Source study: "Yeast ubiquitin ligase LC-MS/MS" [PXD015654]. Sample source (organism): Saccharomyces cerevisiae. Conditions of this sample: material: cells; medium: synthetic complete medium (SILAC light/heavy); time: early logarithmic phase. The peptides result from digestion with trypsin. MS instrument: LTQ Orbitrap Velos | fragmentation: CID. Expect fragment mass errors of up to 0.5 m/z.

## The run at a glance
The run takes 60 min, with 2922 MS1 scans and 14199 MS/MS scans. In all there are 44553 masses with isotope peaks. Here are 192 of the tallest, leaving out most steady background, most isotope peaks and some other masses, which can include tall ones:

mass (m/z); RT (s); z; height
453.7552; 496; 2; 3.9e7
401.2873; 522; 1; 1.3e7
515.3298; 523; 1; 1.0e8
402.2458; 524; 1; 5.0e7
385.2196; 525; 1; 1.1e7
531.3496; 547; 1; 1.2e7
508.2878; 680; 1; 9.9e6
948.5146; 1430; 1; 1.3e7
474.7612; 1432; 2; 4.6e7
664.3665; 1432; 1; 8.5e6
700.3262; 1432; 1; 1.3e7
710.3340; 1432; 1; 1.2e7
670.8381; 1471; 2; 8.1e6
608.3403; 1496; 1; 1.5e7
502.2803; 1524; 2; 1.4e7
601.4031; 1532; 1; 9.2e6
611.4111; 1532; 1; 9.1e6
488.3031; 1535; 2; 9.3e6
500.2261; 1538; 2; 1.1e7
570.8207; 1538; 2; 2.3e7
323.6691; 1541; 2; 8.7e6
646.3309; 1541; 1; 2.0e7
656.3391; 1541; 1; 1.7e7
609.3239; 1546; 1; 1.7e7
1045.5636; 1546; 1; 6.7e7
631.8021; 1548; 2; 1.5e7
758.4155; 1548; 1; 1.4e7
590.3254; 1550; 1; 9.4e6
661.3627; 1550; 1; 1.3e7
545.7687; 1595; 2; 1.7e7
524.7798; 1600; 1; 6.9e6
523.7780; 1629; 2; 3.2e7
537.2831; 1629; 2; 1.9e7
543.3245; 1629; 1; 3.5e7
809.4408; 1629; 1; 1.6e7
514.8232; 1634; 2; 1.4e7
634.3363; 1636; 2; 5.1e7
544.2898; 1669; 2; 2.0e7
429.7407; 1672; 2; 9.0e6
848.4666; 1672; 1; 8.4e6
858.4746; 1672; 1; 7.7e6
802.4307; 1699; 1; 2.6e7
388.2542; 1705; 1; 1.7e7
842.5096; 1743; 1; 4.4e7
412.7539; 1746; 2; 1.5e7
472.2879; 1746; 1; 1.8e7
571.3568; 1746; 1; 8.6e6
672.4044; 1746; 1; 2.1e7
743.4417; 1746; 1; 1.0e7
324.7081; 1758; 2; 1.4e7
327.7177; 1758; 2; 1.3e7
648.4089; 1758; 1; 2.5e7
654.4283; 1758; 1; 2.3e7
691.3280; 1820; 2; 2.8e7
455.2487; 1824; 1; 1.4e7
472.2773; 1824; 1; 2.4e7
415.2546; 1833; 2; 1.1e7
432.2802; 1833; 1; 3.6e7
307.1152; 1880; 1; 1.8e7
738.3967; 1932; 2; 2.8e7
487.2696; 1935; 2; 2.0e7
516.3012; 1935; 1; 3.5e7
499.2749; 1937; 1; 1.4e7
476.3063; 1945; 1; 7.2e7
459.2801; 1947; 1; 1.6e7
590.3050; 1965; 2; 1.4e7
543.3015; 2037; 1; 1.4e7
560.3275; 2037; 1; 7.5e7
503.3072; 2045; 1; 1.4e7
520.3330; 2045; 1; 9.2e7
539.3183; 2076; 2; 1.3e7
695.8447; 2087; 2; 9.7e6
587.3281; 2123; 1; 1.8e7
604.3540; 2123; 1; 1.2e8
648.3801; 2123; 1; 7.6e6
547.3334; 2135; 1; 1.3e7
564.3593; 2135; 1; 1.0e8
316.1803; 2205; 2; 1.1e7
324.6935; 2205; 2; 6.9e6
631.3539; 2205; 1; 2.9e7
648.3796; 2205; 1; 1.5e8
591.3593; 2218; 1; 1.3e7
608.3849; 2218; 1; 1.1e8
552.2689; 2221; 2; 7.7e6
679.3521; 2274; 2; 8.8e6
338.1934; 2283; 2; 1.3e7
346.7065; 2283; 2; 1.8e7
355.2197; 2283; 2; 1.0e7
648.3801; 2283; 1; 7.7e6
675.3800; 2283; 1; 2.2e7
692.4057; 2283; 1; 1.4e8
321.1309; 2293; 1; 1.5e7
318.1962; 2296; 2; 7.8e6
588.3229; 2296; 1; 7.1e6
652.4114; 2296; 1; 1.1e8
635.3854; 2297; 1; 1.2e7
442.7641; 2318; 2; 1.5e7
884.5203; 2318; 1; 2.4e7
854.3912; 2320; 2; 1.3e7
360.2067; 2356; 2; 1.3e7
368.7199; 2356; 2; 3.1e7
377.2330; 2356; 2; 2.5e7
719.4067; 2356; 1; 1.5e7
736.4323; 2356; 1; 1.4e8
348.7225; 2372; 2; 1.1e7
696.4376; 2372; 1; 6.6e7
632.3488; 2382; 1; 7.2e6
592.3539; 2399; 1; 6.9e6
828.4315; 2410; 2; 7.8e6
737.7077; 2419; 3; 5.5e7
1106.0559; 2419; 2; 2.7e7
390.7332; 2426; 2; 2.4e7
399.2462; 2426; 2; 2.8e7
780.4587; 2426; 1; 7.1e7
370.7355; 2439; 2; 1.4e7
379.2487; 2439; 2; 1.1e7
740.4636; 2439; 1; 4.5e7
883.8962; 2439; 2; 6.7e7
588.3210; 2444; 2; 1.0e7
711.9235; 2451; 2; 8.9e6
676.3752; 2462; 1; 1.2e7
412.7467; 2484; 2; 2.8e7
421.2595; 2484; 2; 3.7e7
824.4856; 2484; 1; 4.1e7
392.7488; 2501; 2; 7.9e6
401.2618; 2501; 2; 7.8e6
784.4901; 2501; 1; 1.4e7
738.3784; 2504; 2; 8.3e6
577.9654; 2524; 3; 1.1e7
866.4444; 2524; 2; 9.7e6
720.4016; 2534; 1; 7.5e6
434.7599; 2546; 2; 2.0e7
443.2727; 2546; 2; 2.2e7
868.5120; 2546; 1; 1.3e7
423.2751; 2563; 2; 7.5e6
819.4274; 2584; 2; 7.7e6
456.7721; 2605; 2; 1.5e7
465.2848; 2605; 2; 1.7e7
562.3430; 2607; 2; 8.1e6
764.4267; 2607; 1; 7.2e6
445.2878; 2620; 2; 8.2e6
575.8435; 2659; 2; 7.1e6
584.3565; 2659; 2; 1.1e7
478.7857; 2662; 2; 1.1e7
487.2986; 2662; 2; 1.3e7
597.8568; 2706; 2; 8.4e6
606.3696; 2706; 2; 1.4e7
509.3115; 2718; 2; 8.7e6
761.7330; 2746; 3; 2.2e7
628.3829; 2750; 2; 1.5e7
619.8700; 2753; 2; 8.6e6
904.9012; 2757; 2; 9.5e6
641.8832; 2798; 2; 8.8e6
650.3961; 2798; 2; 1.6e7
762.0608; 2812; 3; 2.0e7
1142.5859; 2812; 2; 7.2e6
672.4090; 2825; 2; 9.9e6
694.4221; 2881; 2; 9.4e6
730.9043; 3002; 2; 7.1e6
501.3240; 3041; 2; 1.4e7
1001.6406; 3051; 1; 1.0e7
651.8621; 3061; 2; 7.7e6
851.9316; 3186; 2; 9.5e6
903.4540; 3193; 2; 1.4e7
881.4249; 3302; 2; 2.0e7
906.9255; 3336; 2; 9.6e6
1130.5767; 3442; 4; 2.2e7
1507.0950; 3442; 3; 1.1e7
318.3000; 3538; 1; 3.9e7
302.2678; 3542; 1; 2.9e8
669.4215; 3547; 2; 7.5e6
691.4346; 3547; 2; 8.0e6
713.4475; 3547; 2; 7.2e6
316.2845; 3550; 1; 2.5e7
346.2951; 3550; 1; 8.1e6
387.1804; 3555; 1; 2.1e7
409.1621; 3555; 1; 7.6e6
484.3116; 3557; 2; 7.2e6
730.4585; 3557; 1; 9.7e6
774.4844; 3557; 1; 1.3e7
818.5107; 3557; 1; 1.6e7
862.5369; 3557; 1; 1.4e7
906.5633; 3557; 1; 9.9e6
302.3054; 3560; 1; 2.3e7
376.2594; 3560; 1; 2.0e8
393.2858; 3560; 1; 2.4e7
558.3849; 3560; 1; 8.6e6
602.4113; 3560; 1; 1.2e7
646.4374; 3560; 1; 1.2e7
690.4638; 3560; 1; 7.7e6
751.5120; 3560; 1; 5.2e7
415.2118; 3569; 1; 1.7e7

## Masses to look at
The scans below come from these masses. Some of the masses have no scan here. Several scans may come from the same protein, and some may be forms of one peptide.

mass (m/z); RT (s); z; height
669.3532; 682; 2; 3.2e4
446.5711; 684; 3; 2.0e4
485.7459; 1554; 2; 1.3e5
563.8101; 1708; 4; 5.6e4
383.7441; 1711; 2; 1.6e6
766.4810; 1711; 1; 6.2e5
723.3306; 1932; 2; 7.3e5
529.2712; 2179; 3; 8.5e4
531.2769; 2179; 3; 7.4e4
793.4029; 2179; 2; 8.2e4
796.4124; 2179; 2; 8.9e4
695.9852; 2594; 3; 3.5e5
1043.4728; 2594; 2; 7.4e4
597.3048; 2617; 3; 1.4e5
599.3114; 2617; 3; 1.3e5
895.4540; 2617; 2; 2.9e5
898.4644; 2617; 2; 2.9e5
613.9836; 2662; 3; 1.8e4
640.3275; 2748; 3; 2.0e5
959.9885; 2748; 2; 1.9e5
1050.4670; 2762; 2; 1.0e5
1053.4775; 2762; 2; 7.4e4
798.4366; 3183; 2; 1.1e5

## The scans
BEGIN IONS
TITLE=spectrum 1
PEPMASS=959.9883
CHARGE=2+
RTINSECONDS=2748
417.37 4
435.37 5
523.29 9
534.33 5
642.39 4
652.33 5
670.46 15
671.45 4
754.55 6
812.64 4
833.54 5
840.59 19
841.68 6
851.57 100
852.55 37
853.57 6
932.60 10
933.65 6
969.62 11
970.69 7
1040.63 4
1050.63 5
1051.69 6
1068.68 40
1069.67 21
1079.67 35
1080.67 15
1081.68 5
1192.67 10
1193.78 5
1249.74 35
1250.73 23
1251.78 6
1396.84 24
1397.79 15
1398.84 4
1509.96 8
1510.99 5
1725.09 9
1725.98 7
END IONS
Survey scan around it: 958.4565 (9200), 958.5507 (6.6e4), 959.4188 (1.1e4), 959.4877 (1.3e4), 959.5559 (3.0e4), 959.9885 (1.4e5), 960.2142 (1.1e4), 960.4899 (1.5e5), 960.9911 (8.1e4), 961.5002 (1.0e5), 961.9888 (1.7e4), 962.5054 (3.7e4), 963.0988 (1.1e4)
Assignment: HGSQLFGLEVPGYVYSR(+10) (0.99)
Source protein: Homocysteine/cysteine synthase (MET17, P06106)
Fragment annotation: 851.57 (y7); 1068.68 (b10); 852.55 (y7 13C); 1249.74 (y11); 1079.67 (y9); 1396.84 (y12); 1250.73 (y11 13C); 1069.67 (b10 13C); 840.59 (b8); 1080.67 (y9 13C); 1397.79 (y12 13C); 670.46 (b6); 969.62 (b9); 1192.67 (y10); 932.60 (y8-H2O); 1725.09 (y15); 523.29 (b5); 1509.96 (y13); 970.69 (b9 13C); 1725.98 (y15 13C); 754.55 (y6); 1051.69 (b10-NH3); 841.68 (b8 13C); 1050.63 (b10-H2O); 534.33 (y4); 833.54 (y7-H2O); 1510.99 (y13 13C); 435.37 (y3); 1193.78 (y10 13C); 652.33 (b6-H2O); 1040.63 (a10); 812.64 (a8); 671.45 (b6 13C); 642.39 (a6); 417.37 (y3-H2O)

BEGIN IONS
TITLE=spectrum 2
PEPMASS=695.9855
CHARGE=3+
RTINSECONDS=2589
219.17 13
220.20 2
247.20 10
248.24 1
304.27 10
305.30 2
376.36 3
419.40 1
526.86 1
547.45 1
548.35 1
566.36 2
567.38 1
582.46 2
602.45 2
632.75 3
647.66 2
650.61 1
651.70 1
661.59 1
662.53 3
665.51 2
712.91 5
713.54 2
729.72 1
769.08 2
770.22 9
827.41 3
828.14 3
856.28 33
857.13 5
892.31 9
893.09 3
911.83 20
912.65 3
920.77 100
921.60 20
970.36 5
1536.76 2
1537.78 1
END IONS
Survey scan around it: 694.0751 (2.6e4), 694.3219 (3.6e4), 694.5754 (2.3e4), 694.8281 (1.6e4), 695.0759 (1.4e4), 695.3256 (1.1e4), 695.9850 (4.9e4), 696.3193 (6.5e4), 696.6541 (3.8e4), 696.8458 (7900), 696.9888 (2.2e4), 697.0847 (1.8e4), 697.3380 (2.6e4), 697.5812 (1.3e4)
Assignment: FVEGDNPEEFEKVFDER (0.99)
Source protein: Homocysteine/cysteine synthase (MET17, P06106)
Fragment annotation: 920.77 (y15++); 856.28 (y14++); 911.83 (y15-H2O++ or y15-NH3++); 219.17 (a2); 304.27 (y2); 247.20 (b2); 892.31 (b15++); 770.22 (y12++); 712.91 (y11++); 970.36 (y16++); 376.36 (b3); 827.41 (y13++); 662.53 (b6); 566.36 (y4)

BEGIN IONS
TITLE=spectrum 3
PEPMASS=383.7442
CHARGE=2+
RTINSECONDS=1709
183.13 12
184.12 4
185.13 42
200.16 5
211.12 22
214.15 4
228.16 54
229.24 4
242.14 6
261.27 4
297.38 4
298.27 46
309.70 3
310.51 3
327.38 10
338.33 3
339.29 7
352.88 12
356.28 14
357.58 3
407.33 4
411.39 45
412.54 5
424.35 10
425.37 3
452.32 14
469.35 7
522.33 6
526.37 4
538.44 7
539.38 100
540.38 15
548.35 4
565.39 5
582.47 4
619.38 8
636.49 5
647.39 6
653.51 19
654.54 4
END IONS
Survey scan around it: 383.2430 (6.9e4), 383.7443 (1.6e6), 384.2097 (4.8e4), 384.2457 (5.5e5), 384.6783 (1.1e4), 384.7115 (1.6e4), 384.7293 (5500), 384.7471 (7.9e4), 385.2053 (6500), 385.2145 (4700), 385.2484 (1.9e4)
Assignment: VAANLLR(+10) (0.95)
Source protein: DNA replication licensing factor MCM3 (MCM3, P24279)
Fragment annotation: 298.27 (y2); 411.39 (y3); 185.13 (y1); 356.28 (b4); 452.32 (b5-NH3); 469.35 (b5); 339.29 (b4-NH3); 242.14 (b3); 565.39 (b6-NH3); 412.54 (y3 13C); 582.47 (b6); 214.15 (a3); 338.33 (b4-H2O)

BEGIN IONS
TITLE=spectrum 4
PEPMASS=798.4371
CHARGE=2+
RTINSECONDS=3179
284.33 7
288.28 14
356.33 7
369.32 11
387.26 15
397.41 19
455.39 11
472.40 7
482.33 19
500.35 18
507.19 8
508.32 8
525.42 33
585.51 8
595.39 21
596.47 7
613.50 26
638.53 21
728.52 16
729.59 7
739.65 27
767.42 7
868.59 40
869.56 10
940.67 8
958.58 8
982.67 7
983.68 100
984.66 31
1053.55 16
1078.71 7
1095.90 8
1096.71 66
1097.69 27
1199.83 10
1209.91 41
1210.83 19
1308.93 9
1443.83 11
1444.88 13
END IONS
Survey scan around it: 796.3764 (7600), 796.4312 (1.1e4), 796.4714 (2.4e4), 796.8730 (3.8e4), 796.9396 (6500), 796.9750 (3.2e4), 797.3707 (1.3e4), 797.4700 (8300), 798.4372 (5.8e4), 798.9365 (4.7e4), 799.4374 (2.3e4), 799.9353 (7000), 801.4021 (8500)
Assignment: TGEVLLDETLQLMK(+6) (0.99)
Source protein: Vacuolar protein sorting-associated protein 74 (VPS74, Q06385)
Fragment annotation: 983.68 (y8); 1096.71 (y9); 1209.91 (y10); 868.59 (y7); 525.42 (y4); 984.66 (y8 13C); 739.65 (y6); 1097.69 (y9 13C); 613.50 (b6); 595.39 (b6-H2O); 638.53 (y5); 482.33 (b5-H2O); 397.41 (y3); 1210.83 (y10 13C); 500.35 (b5); 728.52 (b7); 387.26 (b4); 288.28 (b3); 1443.83 (b13); 369.32 (b4-H2O); 1199.83 (b11); 869.56 (y7 13C); 1308.93 (y11); 508.32 (y4-NH3); 585.51 (a6); 958.58 (b9); 940.67 (b9-H2O); 1078.71 (y9-H2O); 472.40 (a5); 729.59 (b7 13C); 596.47 (b6-H2O 13C); 284.33 (y2)

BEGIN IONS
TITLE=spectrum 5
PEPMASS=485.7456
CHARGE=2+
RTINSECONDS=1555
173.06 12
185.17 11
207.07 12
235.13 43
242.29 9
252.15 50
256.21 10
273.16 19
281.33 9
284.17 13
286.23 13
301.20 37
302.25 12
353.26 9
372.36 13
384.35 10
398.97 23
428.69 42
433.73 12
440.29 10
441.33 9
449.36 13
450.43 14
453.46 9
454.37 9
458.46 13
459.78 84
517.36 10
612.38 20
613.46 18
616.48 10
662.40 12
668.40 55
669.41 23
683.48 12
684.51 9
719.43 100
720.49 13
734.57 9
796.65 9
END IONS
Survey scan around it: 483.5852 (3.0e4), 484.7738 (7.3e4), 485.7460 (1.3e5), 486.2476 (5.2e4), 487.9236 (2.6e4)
Assignment: NHGSFFGAK(+6) (0.98)
Source protein: PAB1-binding protein 1 (PBP1, P53297)
Fragment annotation: 719.43 (y7); 252.15 (b2); 235.13 (b2-NH3); 428.69 (y8++ or y4); 720.49 (y7 13C); 662.40 (y6); 281.33 (y3)

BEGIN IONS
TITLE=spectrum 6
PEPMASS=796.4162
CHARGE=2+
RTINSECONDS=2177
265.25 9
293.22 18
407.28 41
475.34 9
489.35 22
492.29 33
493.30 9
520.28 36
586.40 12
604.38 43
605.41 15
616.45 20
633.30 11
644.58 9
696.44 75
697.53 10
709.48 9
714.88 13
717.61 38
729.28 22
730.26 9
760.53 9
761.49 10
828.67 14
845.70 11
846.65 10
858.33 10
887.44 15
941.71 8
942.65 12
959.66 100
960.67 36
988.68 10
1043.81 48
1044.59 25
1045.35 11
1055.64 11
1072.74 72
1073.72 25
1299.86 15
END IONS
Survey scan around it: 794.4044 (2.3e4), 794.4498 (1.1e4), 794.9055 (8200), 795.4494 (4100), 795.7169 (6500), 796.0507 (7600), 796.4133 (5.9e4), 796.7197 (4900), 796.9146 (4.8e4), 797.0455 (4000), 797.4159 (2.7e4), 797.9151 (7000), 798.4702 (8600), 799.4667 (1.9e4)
Assignment: YENIINQIDAQHK(+6) (0.99)
Source protein: Protein SSO2 (SSO2, P39926)
Fragment annotation: 959.66 (y8); 1072.74 (y9); 604.38 (y5); 407.28 (b3); 717.61 (y6); 960.67 (y8 13C); 520.28 (b4); 492.29 (a4); 1073.72 (y9 13C); 489.35 (y4); 616.45 (b5-NH3); 293.22 (b2); 1299.86 (y11); 942.65 (y8-NH3); 586.40 (y5-H2O); 633.30 (b5); 845.70 (y7); 1055.64 (y9-NH3); 988.68 (b8); 265.25 (a2)

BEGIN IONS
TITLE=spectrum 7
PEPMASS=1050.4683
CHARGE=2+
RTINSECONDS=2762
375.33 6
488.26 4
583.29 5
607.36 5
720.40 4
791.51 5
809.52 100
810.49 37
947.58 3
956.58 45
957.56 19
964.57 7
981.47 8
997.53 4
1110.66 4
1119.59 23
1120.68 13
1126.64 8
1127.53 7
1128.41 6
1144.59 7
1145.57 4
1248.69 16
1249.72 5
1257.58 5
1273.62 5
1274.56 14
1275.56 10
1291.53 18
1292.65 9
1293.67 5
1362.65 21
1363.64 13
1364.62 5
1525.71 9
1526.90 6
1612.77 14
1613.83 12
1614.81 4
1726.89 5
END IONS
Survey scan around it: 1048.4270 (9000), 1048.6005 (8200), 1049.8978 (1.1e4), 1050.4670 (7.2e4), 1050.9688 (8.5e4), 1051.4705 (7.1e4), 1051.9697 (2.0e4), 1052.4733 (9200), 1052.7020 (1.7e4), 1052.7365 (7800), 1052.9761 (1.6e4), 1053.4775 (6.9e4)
Assignment: NMELSYNEYFPETTSFK (0.99)
Source protein: Vacuolar protein sorting-associated protein 74 (VPS74, Q06385)
Fragment annotation: 809.52 (y7); 956.58 (y8); 810.49 (y7 13C); 1119.59 (y9); 1362.65 (y11); 957.56 (y8 13C); 1291.53 (b10); 1248.69 (y10); 1274.56 (b10-NH3); 1612.77 (y13); 1363.64 (y11 13C); 1120.68 (y9 13C); 1613.83 (y13 13C); 1275.56 (b10-NH3 13C); 1292.65 (b10 13C); 1525.71 (y12); 981.47 (b8); 1126.64 (b9-H2O); 964.57 (b8-NH3); 1144.59 (b9); 1526.90 (y12 13C); 375.33 (b3); 1273.62 (b10-H2O); 583.29 (y5); 1249.72 (y10 13C); 791.51 (y7-H2O); 1145.57 (b9 13C); 720.40 (b6-H2O); 488.26 (b4)

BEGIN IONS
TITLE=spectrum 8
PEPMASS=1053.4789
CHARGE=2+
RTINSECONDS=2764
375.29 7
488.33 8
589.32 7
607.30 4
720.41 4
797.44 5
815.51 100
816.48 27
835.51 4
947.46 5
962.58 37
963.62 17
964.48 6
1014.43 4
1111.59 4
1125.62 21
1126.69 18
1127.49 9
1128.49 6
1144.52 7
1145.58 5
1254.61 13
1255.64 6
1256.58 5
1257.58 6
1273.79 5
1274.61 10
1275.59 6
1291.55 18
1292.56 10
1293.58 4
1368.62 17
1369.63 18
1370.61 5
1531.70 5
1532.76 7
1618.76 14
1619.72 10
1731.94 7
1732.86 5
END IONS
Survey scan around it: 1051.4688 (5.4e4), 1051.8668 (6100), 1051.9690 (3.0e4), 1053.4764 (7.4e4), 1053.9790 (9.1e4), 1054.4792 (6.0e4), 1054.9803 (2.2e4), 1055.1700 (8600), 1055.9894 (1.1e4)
Relative to scan 7, the neutral mass is about 6.02 Da heavier. Recurring here: scan 7's b3, b9 and b10. Shifted by that mass: that scan's y5 to 589.32, y7 to 815.51, y8 to 962.58, y9 to 1125.62, y10 to 1254.61.
Assignment: NMELSYNEYFPETTSFK(+6) (0.99)
Source protein: Vacuolar protein sorting-associated protein 74 (VPS74, Q06385)
Fragment annotation: 815.51 (y7); 962.58 (y8); 816.48 (y7 13C); 1125.62 (y9); 1369.63 (y11 13C); 1291.55 (b10); 1126.69 (y9 13C); 1368.62 (y11); 963.62 (y8 13C); 1618.76 (y13 or b13); 1254.61 (y10); 1292.56 (b10 13C); 1274.61 (b10-NH3); 1144.52 (b9); 375.29 (b3); 1731.94 (y14); 589.32 (y5); 1275.59 (b10-NH3 13C); 1255.64 (y10 13C); 1145.58 (b9 13C); 797.44 (y7-H2O); 1732.86 (y14 13C); 1531.70 (y12); 835.51 (b7-NH3); 720.41 (b6-H2O)

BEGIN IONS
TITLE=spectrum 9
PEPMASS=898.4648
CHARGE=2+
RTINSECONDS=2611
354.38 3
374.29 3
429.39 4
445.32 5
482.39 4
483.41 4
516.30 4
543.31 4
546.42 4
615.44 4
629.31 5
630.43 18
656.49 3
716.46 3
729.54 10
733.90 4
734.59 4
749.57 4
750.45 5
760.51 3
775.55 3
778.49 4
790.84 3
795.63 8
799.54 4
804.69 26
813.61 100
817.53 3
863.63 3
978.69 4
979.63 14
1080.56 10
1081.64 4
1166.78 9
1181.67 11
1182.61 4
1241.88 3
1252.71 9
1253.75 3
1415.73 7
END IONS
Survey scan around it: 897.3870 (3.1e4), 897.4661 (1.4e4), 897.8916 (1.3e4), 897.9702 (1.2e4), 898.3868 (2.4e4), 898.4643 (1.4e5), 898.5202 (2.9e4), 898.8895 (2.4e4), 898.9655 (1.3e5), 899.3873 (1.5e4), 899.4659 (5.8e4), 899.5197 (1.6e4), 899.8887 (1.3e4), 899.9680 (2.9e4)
Assignment: AVPIYATTSYVFENSK(+6) (0.99)
Source protein: Homocysteine/cysteine synthase (MET17, P06106)
Fragment annotation: 813.61 (y14++); 804.69 (y14-H2O++); 630.43 (y5); 979.63 (y8); 1181.67 (y10); 1080.56 (y9); 729.54 (y6); 1252.71 (y11); 1166.78 (b11); 1415.73 (y12); 1182.61 (y10 13C); 799.54 (b8-H2O); 615.44 (b6); 1081.64 (y9 13C); 817.53 (b8); 354.38 (y3); 716.46 (b7); 1253.75 (y11 13C)

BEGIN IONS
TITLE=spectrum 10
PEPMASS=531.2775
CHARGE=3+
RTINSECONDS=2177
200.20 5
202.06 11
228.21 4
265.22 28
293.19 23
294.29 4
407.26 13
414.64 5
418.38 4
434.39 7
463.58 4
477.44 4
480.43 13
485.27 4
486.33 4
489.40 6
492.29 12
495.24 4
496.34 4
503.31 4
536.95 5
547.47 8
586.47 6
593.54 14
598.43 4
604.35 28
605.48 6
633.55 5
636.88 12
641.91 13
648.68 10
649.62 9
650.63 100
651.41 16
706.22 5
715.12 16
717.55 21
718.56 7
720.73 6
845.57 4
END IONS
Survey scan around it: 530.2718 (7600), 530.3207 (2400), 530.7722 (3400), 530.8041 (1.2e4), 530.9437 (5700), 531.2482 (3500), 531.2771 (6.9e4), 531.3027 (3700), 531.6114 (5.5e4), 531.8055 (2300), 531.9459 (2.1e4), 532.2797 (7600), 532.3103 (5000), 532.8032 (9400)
Same neutral mass as scan 6, in a different charge state and at about the same time. Shared peaks include scan 6's b2, b3, b5, y4, y5, y6 and y7.
Assignment: YENIINQIDAQHK(+6) (0.99)
Source protein: Protein SSO2 (SSO2, P39926)
Fragment annotation: 650.63 (y11++); 265.22 (a2); 604.35 (y5); 293.19 (b2); 717.55 (y6); 715.12 (y12++); 593.54 (y10++); 480.43 (y8++); 407.26 (b3); 492.29 (a4); 718.56 (y6 13C); 489.40 (y4); 605.48 (y5 13C); 586.47 (y5-H2O); 633.55 (b5); 536.95 (y9++); 418.38 (y3); 845.57 (y7); 503.31 (b4-NH3)

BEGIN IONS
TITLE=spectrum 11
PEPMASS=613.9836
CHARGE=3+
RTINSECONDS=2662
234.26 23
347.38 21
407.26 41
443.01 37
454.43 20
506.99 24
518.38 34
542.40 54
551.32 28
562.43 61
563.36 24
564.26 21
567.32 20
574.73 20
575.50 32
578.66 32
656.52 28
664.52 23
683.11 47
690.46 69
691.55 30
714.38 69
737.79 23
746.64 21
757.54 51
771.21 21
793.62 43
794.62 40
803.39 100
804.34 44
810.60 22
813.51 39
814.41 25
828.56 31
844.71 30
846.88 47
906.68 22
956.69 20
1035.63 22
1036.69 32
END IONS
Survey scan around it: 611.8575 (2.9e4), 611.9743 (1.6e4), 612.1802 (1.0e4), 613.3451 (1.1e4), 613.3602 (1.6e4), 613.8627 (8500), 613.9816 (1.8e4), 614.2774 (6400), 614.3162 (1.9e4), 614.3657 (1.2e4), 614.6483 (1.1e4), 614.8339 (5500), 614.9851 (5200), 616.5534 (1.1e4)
Assignment: HSLDNFVAQATDLQFK(+6) (0.99)
Source protein: Protein SSO1 (SSO1, P32867)
Fragment annotation: 714.38 (b6); 542.40 (b10++); 757.54 (y6); 407.26 (b7++); 813.51 (b7); 443.01 (b8++); 828.56 (y7); 844.71 (b15++); 656.52 (y5); 814.41 (b7 13C); 506.99 (b9++); 810.60 (y7-H2O); 771.21 (b14++); 567.32 (b5); 956.69 (y8)

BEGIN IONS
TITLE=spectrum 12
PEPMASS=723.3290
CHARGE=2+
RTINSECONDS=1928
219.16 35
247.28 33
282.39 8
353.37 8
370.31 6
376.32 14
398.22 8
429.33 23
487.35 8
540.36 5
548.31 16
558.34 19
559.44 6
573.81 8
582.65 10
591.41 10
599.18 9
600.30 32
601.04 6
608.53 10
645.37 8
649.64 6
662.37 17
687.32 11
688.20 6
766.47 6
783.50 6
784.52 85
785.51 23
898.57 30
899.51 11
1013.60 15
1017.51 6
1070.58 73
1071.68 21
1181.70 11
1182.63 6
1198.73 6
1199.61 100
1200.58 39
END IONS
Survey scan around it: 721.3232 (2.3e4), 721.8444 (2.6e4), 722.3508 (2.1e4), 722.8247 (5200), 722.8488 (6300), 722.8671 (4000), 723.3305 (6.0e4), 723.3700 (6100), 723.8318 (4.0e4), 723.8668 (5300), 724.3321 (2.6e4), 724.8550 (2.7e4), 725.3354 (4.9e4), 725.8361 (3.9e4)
Against scan 2, the neutral mass is about 640.29 Da lighter. The peaks in common include scan 2's b2, b3 and b6. Moved by the same mass, divided by the ion's charge: scan 2's y15++ to 600.30 (y10++ here).
Assignment: FVEGDNPEEFEK(+6) (0.99)
Source protein: Homocysteine/cysteine synthase (MET17, P06106)
Fragment annotation: 1199.61 (y10); 784.52 (y6); 1070.58 (y9); 1200.58 (y10 13C); 219.16 (a2); 247.28 (b2); 600.30 (y10++); 898.57 (y7); 429.33 (y3); 785.51 (y6 13C); 1071.68 (y9 13C); 558.34 (y4); 662.37 (b6); 548.31 (b5); 1013.60 (y8); 376.32 (b3); 687.32 (y5); 899.51 (y7 13C); 1181.70 (y10-H2O); 591.41 (y10-H2O++); 282.39 (y2); 645.37 (b6-NH3); 1017.51 (b9); 688.20 (y5 13C); 559.44 (y4 13C); 766.47 (y6-H2O); 540.36 (y4-H2O)

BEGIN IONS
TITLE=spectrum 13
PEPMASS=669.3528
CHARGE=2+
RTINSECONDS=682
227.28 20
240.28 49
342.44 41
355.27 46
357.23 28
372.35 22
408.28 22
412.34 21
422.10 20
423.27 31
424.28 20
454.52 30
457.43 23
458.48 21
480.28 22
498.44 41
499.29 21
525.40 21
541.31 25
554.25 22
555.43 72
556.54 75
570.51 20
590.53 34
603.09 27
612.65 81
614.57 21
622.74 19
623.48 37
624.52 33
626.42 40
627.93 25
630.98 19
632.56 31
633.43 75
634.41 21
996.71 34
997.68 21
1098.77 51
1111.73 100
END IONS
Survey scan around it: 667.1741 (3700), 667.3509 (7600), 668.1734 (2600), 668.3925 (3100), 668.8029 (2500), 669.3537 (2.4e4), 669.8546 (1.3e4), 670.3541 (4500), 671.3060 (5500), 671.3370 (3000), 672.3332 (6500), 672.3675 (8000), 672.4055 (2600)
Assignment: IIDSNYK(+6)EESK(+6) (0.99)
Source protein: Protein SSO2 (SSO2, P39926)
Fragment annotation: 1111.73 (y9); 556.54 (y9++); 1098.77 (b9); 240.28 (y2); 498.44 (y4); 342.44 (b3); 996.71 (y8); 632.56 (y5); 525.40 (b5-H2O); 614.57 (y5-H2O); 997.68 (y8 13C); 227.28 (b2)

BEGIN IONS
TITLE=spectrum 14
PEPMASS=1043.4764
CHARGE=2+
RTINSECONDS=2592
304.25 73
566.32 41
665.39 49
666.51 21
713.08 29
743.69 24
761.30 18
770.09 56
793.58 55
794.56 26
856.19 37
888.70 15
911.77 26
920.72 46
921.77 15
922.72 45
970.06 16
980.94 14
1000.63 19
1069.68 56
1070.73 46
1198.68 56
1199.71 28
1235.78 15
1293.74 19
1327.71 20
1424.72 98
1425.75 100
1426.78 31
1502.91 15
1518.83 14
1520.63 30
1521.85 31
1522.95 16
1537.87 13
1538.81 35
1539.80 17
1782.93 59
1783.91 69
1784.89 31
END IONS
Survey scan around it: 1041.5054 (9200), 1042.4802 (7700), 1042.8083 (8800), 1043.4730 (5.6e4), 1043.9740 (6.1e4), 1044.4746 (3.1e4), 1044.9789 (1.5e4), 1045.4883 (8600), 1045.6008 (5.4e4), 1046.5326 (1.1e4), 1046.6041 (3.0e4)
Same neutral mass as scan 2, at another charge and at about the same time. Shared peaks include scan 2's y2, y4, y11++, y12++, y14++, y15++ and y16++.
Assignment: FVEGDNPEEFEKVFDER (0.99)
Source protein: Homocysteine/cysteine synthase (MET17, P06106)
Fragment annotation: 1425.75 (y11 13C); 1424.72 (y11); 304.25 (y2); 1783.91 (b15 13C); 1782.93 (b15); 770.09 (y12++); 1069.68 (y8); 1198.68 (y9); 793.58 (y6); 665.39 (y5); 920.72 (y15++); 1070.73 (y8 13C); 922.72 (y7); 566.32 (y4); 856.19 (y14++); 1538.81 (y12); 1520.63 (b13); 713.08 (y11++); 1199.71 (y9 13C); 911.77 (y15-H2O++); 794.56 (y6 13C); 666.51 (y5 13C); 1327.71 (y10); 1000.63 (b9-NH3); 1293.74 (b11); 1539.80 (y12 13C); 970.06 (y16++); 1502.91 (b13-H2O)

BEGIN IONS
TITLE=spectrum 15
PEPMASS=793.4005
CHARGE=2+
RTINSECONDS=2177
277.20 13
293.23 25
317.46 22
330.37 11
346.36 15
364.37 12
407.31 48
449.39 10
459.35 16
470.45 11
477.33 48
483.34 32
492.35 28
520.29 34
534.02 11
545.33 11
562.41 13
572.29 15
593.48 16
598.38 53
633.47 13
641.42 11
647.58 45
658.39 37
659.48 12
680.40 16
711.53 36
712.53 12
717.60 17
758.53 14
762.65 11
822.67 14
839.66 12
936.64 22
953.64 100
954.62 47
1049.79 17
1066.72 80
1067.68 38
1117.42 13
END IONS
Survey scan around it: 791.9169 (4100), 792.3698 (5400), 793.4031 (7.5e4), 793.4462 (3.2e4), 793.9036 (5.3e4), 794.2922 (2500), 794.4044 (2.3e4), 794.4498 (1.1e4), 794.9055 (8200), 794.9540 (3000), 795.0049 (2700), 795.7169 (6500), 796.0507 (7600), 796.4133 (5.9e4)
Relative to scan 10, this peptide measures about 6.02 Da lighter. Recurring here: scan 10's b2, b3 and b5. Moved by the same mass, divided by the ion's charge: that scan's y4 to 483.34, y5 to 598.38, y6 to 711.53, y7 to 839.66, y8++ to 477.33.
Assignment: YENIINQIDAQHK (0.99)
Source protein: Protein SSO2 (SSO2, P39926)
Fragment annotation: 953.64 (y8); 1066.72 (y9); 598.38 (y5); 477.33 (y8++); 407.31 (b3); 954.62 (y8 13C); 647.58 (y11++); 1067.68 (y9 13C); 711.53 (y6); 520.29 (b4); 483.34 (y4); 492.35 (a4); 293.23 (b2); 936.64 (y8-NH3); 633.47 (b5); 712.53 (y6 13C); 839.66 (y7); 534.02 (y9++)

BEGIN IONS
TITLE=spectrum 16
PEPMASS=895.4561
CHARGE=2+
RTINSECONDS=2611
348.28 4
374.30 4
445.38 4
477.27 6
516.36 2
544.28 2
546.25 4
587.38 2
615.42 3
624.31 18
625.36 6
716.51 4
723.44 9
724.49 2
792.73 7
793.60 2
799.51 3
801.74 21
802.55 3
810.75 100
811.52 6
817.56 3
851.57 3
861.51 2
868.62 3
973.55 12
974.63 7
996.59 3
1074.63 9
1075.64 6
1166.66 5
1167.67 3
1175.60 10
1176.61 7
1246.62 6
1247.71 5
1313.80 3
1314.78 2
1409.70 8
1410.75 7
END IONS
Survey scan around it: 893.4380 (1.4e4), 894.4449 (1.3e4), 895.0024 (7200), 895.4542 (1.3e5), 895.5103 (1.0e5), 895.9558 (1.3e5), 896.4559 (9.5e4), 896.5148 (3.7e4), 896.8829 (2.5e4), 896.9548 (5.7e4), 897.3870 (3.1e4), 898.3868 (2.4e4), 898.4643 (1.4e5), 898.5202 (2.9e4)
Compared with scan 9, the neutral mass is about 6.02 Da lighter. Shared peaks include scan 9's b6, b7, b8 and b11. Shifted by that mass: that scan's y3 to 348.28, y5 to 624.31, y6 to 723.44, y8 to 973.55, y9 to 1074.63.
Assignment: AVPIYATTSYVFENSK (0.99)
Source protein: Homocysteine/cysteine synthase (MET17, P06106)
Fragment annotation: 810.75 (y14++); 801.74 (y14-H2O++); 624.31 (y5); 973.55 (y8); 1175.60 (y10); 1074.63 (y9); 723.44 (y6); 1409.70 (y12); 1176.61 (y10 13C); 1410.75 (y12 13C); 974.63 (y8 13C); 477.27 (y4); 1075.64 (y9 13C); 625.36 (y5 13C); 1246.62 (y11); 1166.66 (b11); 1247.71 (y11 13C); 716.51 (b7); 348.28 (y3); 615.42 (b6); 817.56 (b8); 1167.67 (b11 13C); 799.51 (b8-H2O); 1313.80 (b12); 868.62 (y7-H2O); 724.49 (y6 13C); 544.28 (b5); 516.36 (a5); 587.38 (a6); 1314.78 (b12 13C)

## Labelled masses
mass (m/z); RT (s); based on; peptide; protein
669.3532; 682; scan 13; IIDSNYK(+6)EESK(+6); SSO2
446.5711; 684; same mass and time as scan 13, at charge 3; IIDSNYK(+6)EESK(+6); SSO2
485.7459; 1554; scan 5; NHGSFFGAK(+6); PBP1
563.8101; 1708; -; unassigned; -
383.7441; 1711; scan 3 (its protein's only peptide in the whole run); VAANLLR(+10); MCM3 (rests on one peptide)
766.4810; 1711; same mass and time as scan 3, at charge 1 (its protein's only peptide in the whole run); VAANLLR(+10); MCM3 (rests on one peptide)
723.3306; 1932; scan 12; FVEGDNPEEFEK(+6); MET17
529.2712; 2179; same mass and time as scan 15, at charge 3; YENIINQIDAQHK; SSO2
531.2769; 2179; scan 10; YENIINQIDAQHK(+6); SSO2
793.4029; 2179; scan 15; YENIINQIDAQHK; SSO2
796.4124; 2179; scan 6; YENIINQIDAQHK(+6); SSO2
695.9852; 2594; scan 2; FVEGDNPEEFEKVFDER; MET17
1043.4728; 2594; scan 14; FVEGDNPEEFEKVFDER; MET17
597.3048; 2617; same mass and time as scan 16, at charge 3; AVPIYATTSYVFENSK; MET17
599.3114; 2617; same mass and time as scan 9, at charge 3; AVPIYATTSYVFENSK(+6); MET17
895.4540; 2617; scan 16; AVPIYATTSYVFENSK; MET17
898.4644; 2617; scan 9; AVPIYATTSYVFENSK(+6); MET17
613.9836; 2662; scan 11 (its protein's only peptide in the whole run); HSLDNFVAQATDLQFK(+6); SSO1 (rests on one peptide)
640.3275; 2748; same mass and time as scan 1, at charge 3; HGSQLFGLEVPGYVYSR(+10); MET17
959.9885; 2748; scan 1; HGSQLFGLEVPGYVYSR(+10); MET17
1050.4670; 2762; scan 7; NMELSYNEYFPETTSFK; VPS74
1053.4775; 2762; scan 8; NMELSYNEYFPETTSFK(+6); VPS74
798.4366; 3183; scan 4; TGEVLLDETLQLMK(+6); VPS74

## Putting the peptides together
- Scans 1, 2, 9, 12, 14 and 16: 4 peptides of Homocysteine/cysteine synthase (MET17, P06106). These scans cover residues 26-58 and 131-147 of its 444 residues.
- Scans 4, 7 and 8: 2 peptides of Vacuolar protein sorting-associated protein 74 (VPS74, Q06385). These scans cover residues 136-149 and 232-248 of its 345 residues.
- Scans 6, 10, 13 and 15: 2 peptides of Protein SSO2 (SSO2, P39926). These scans cover residues 54-66 and 135-145 of its 295 residues.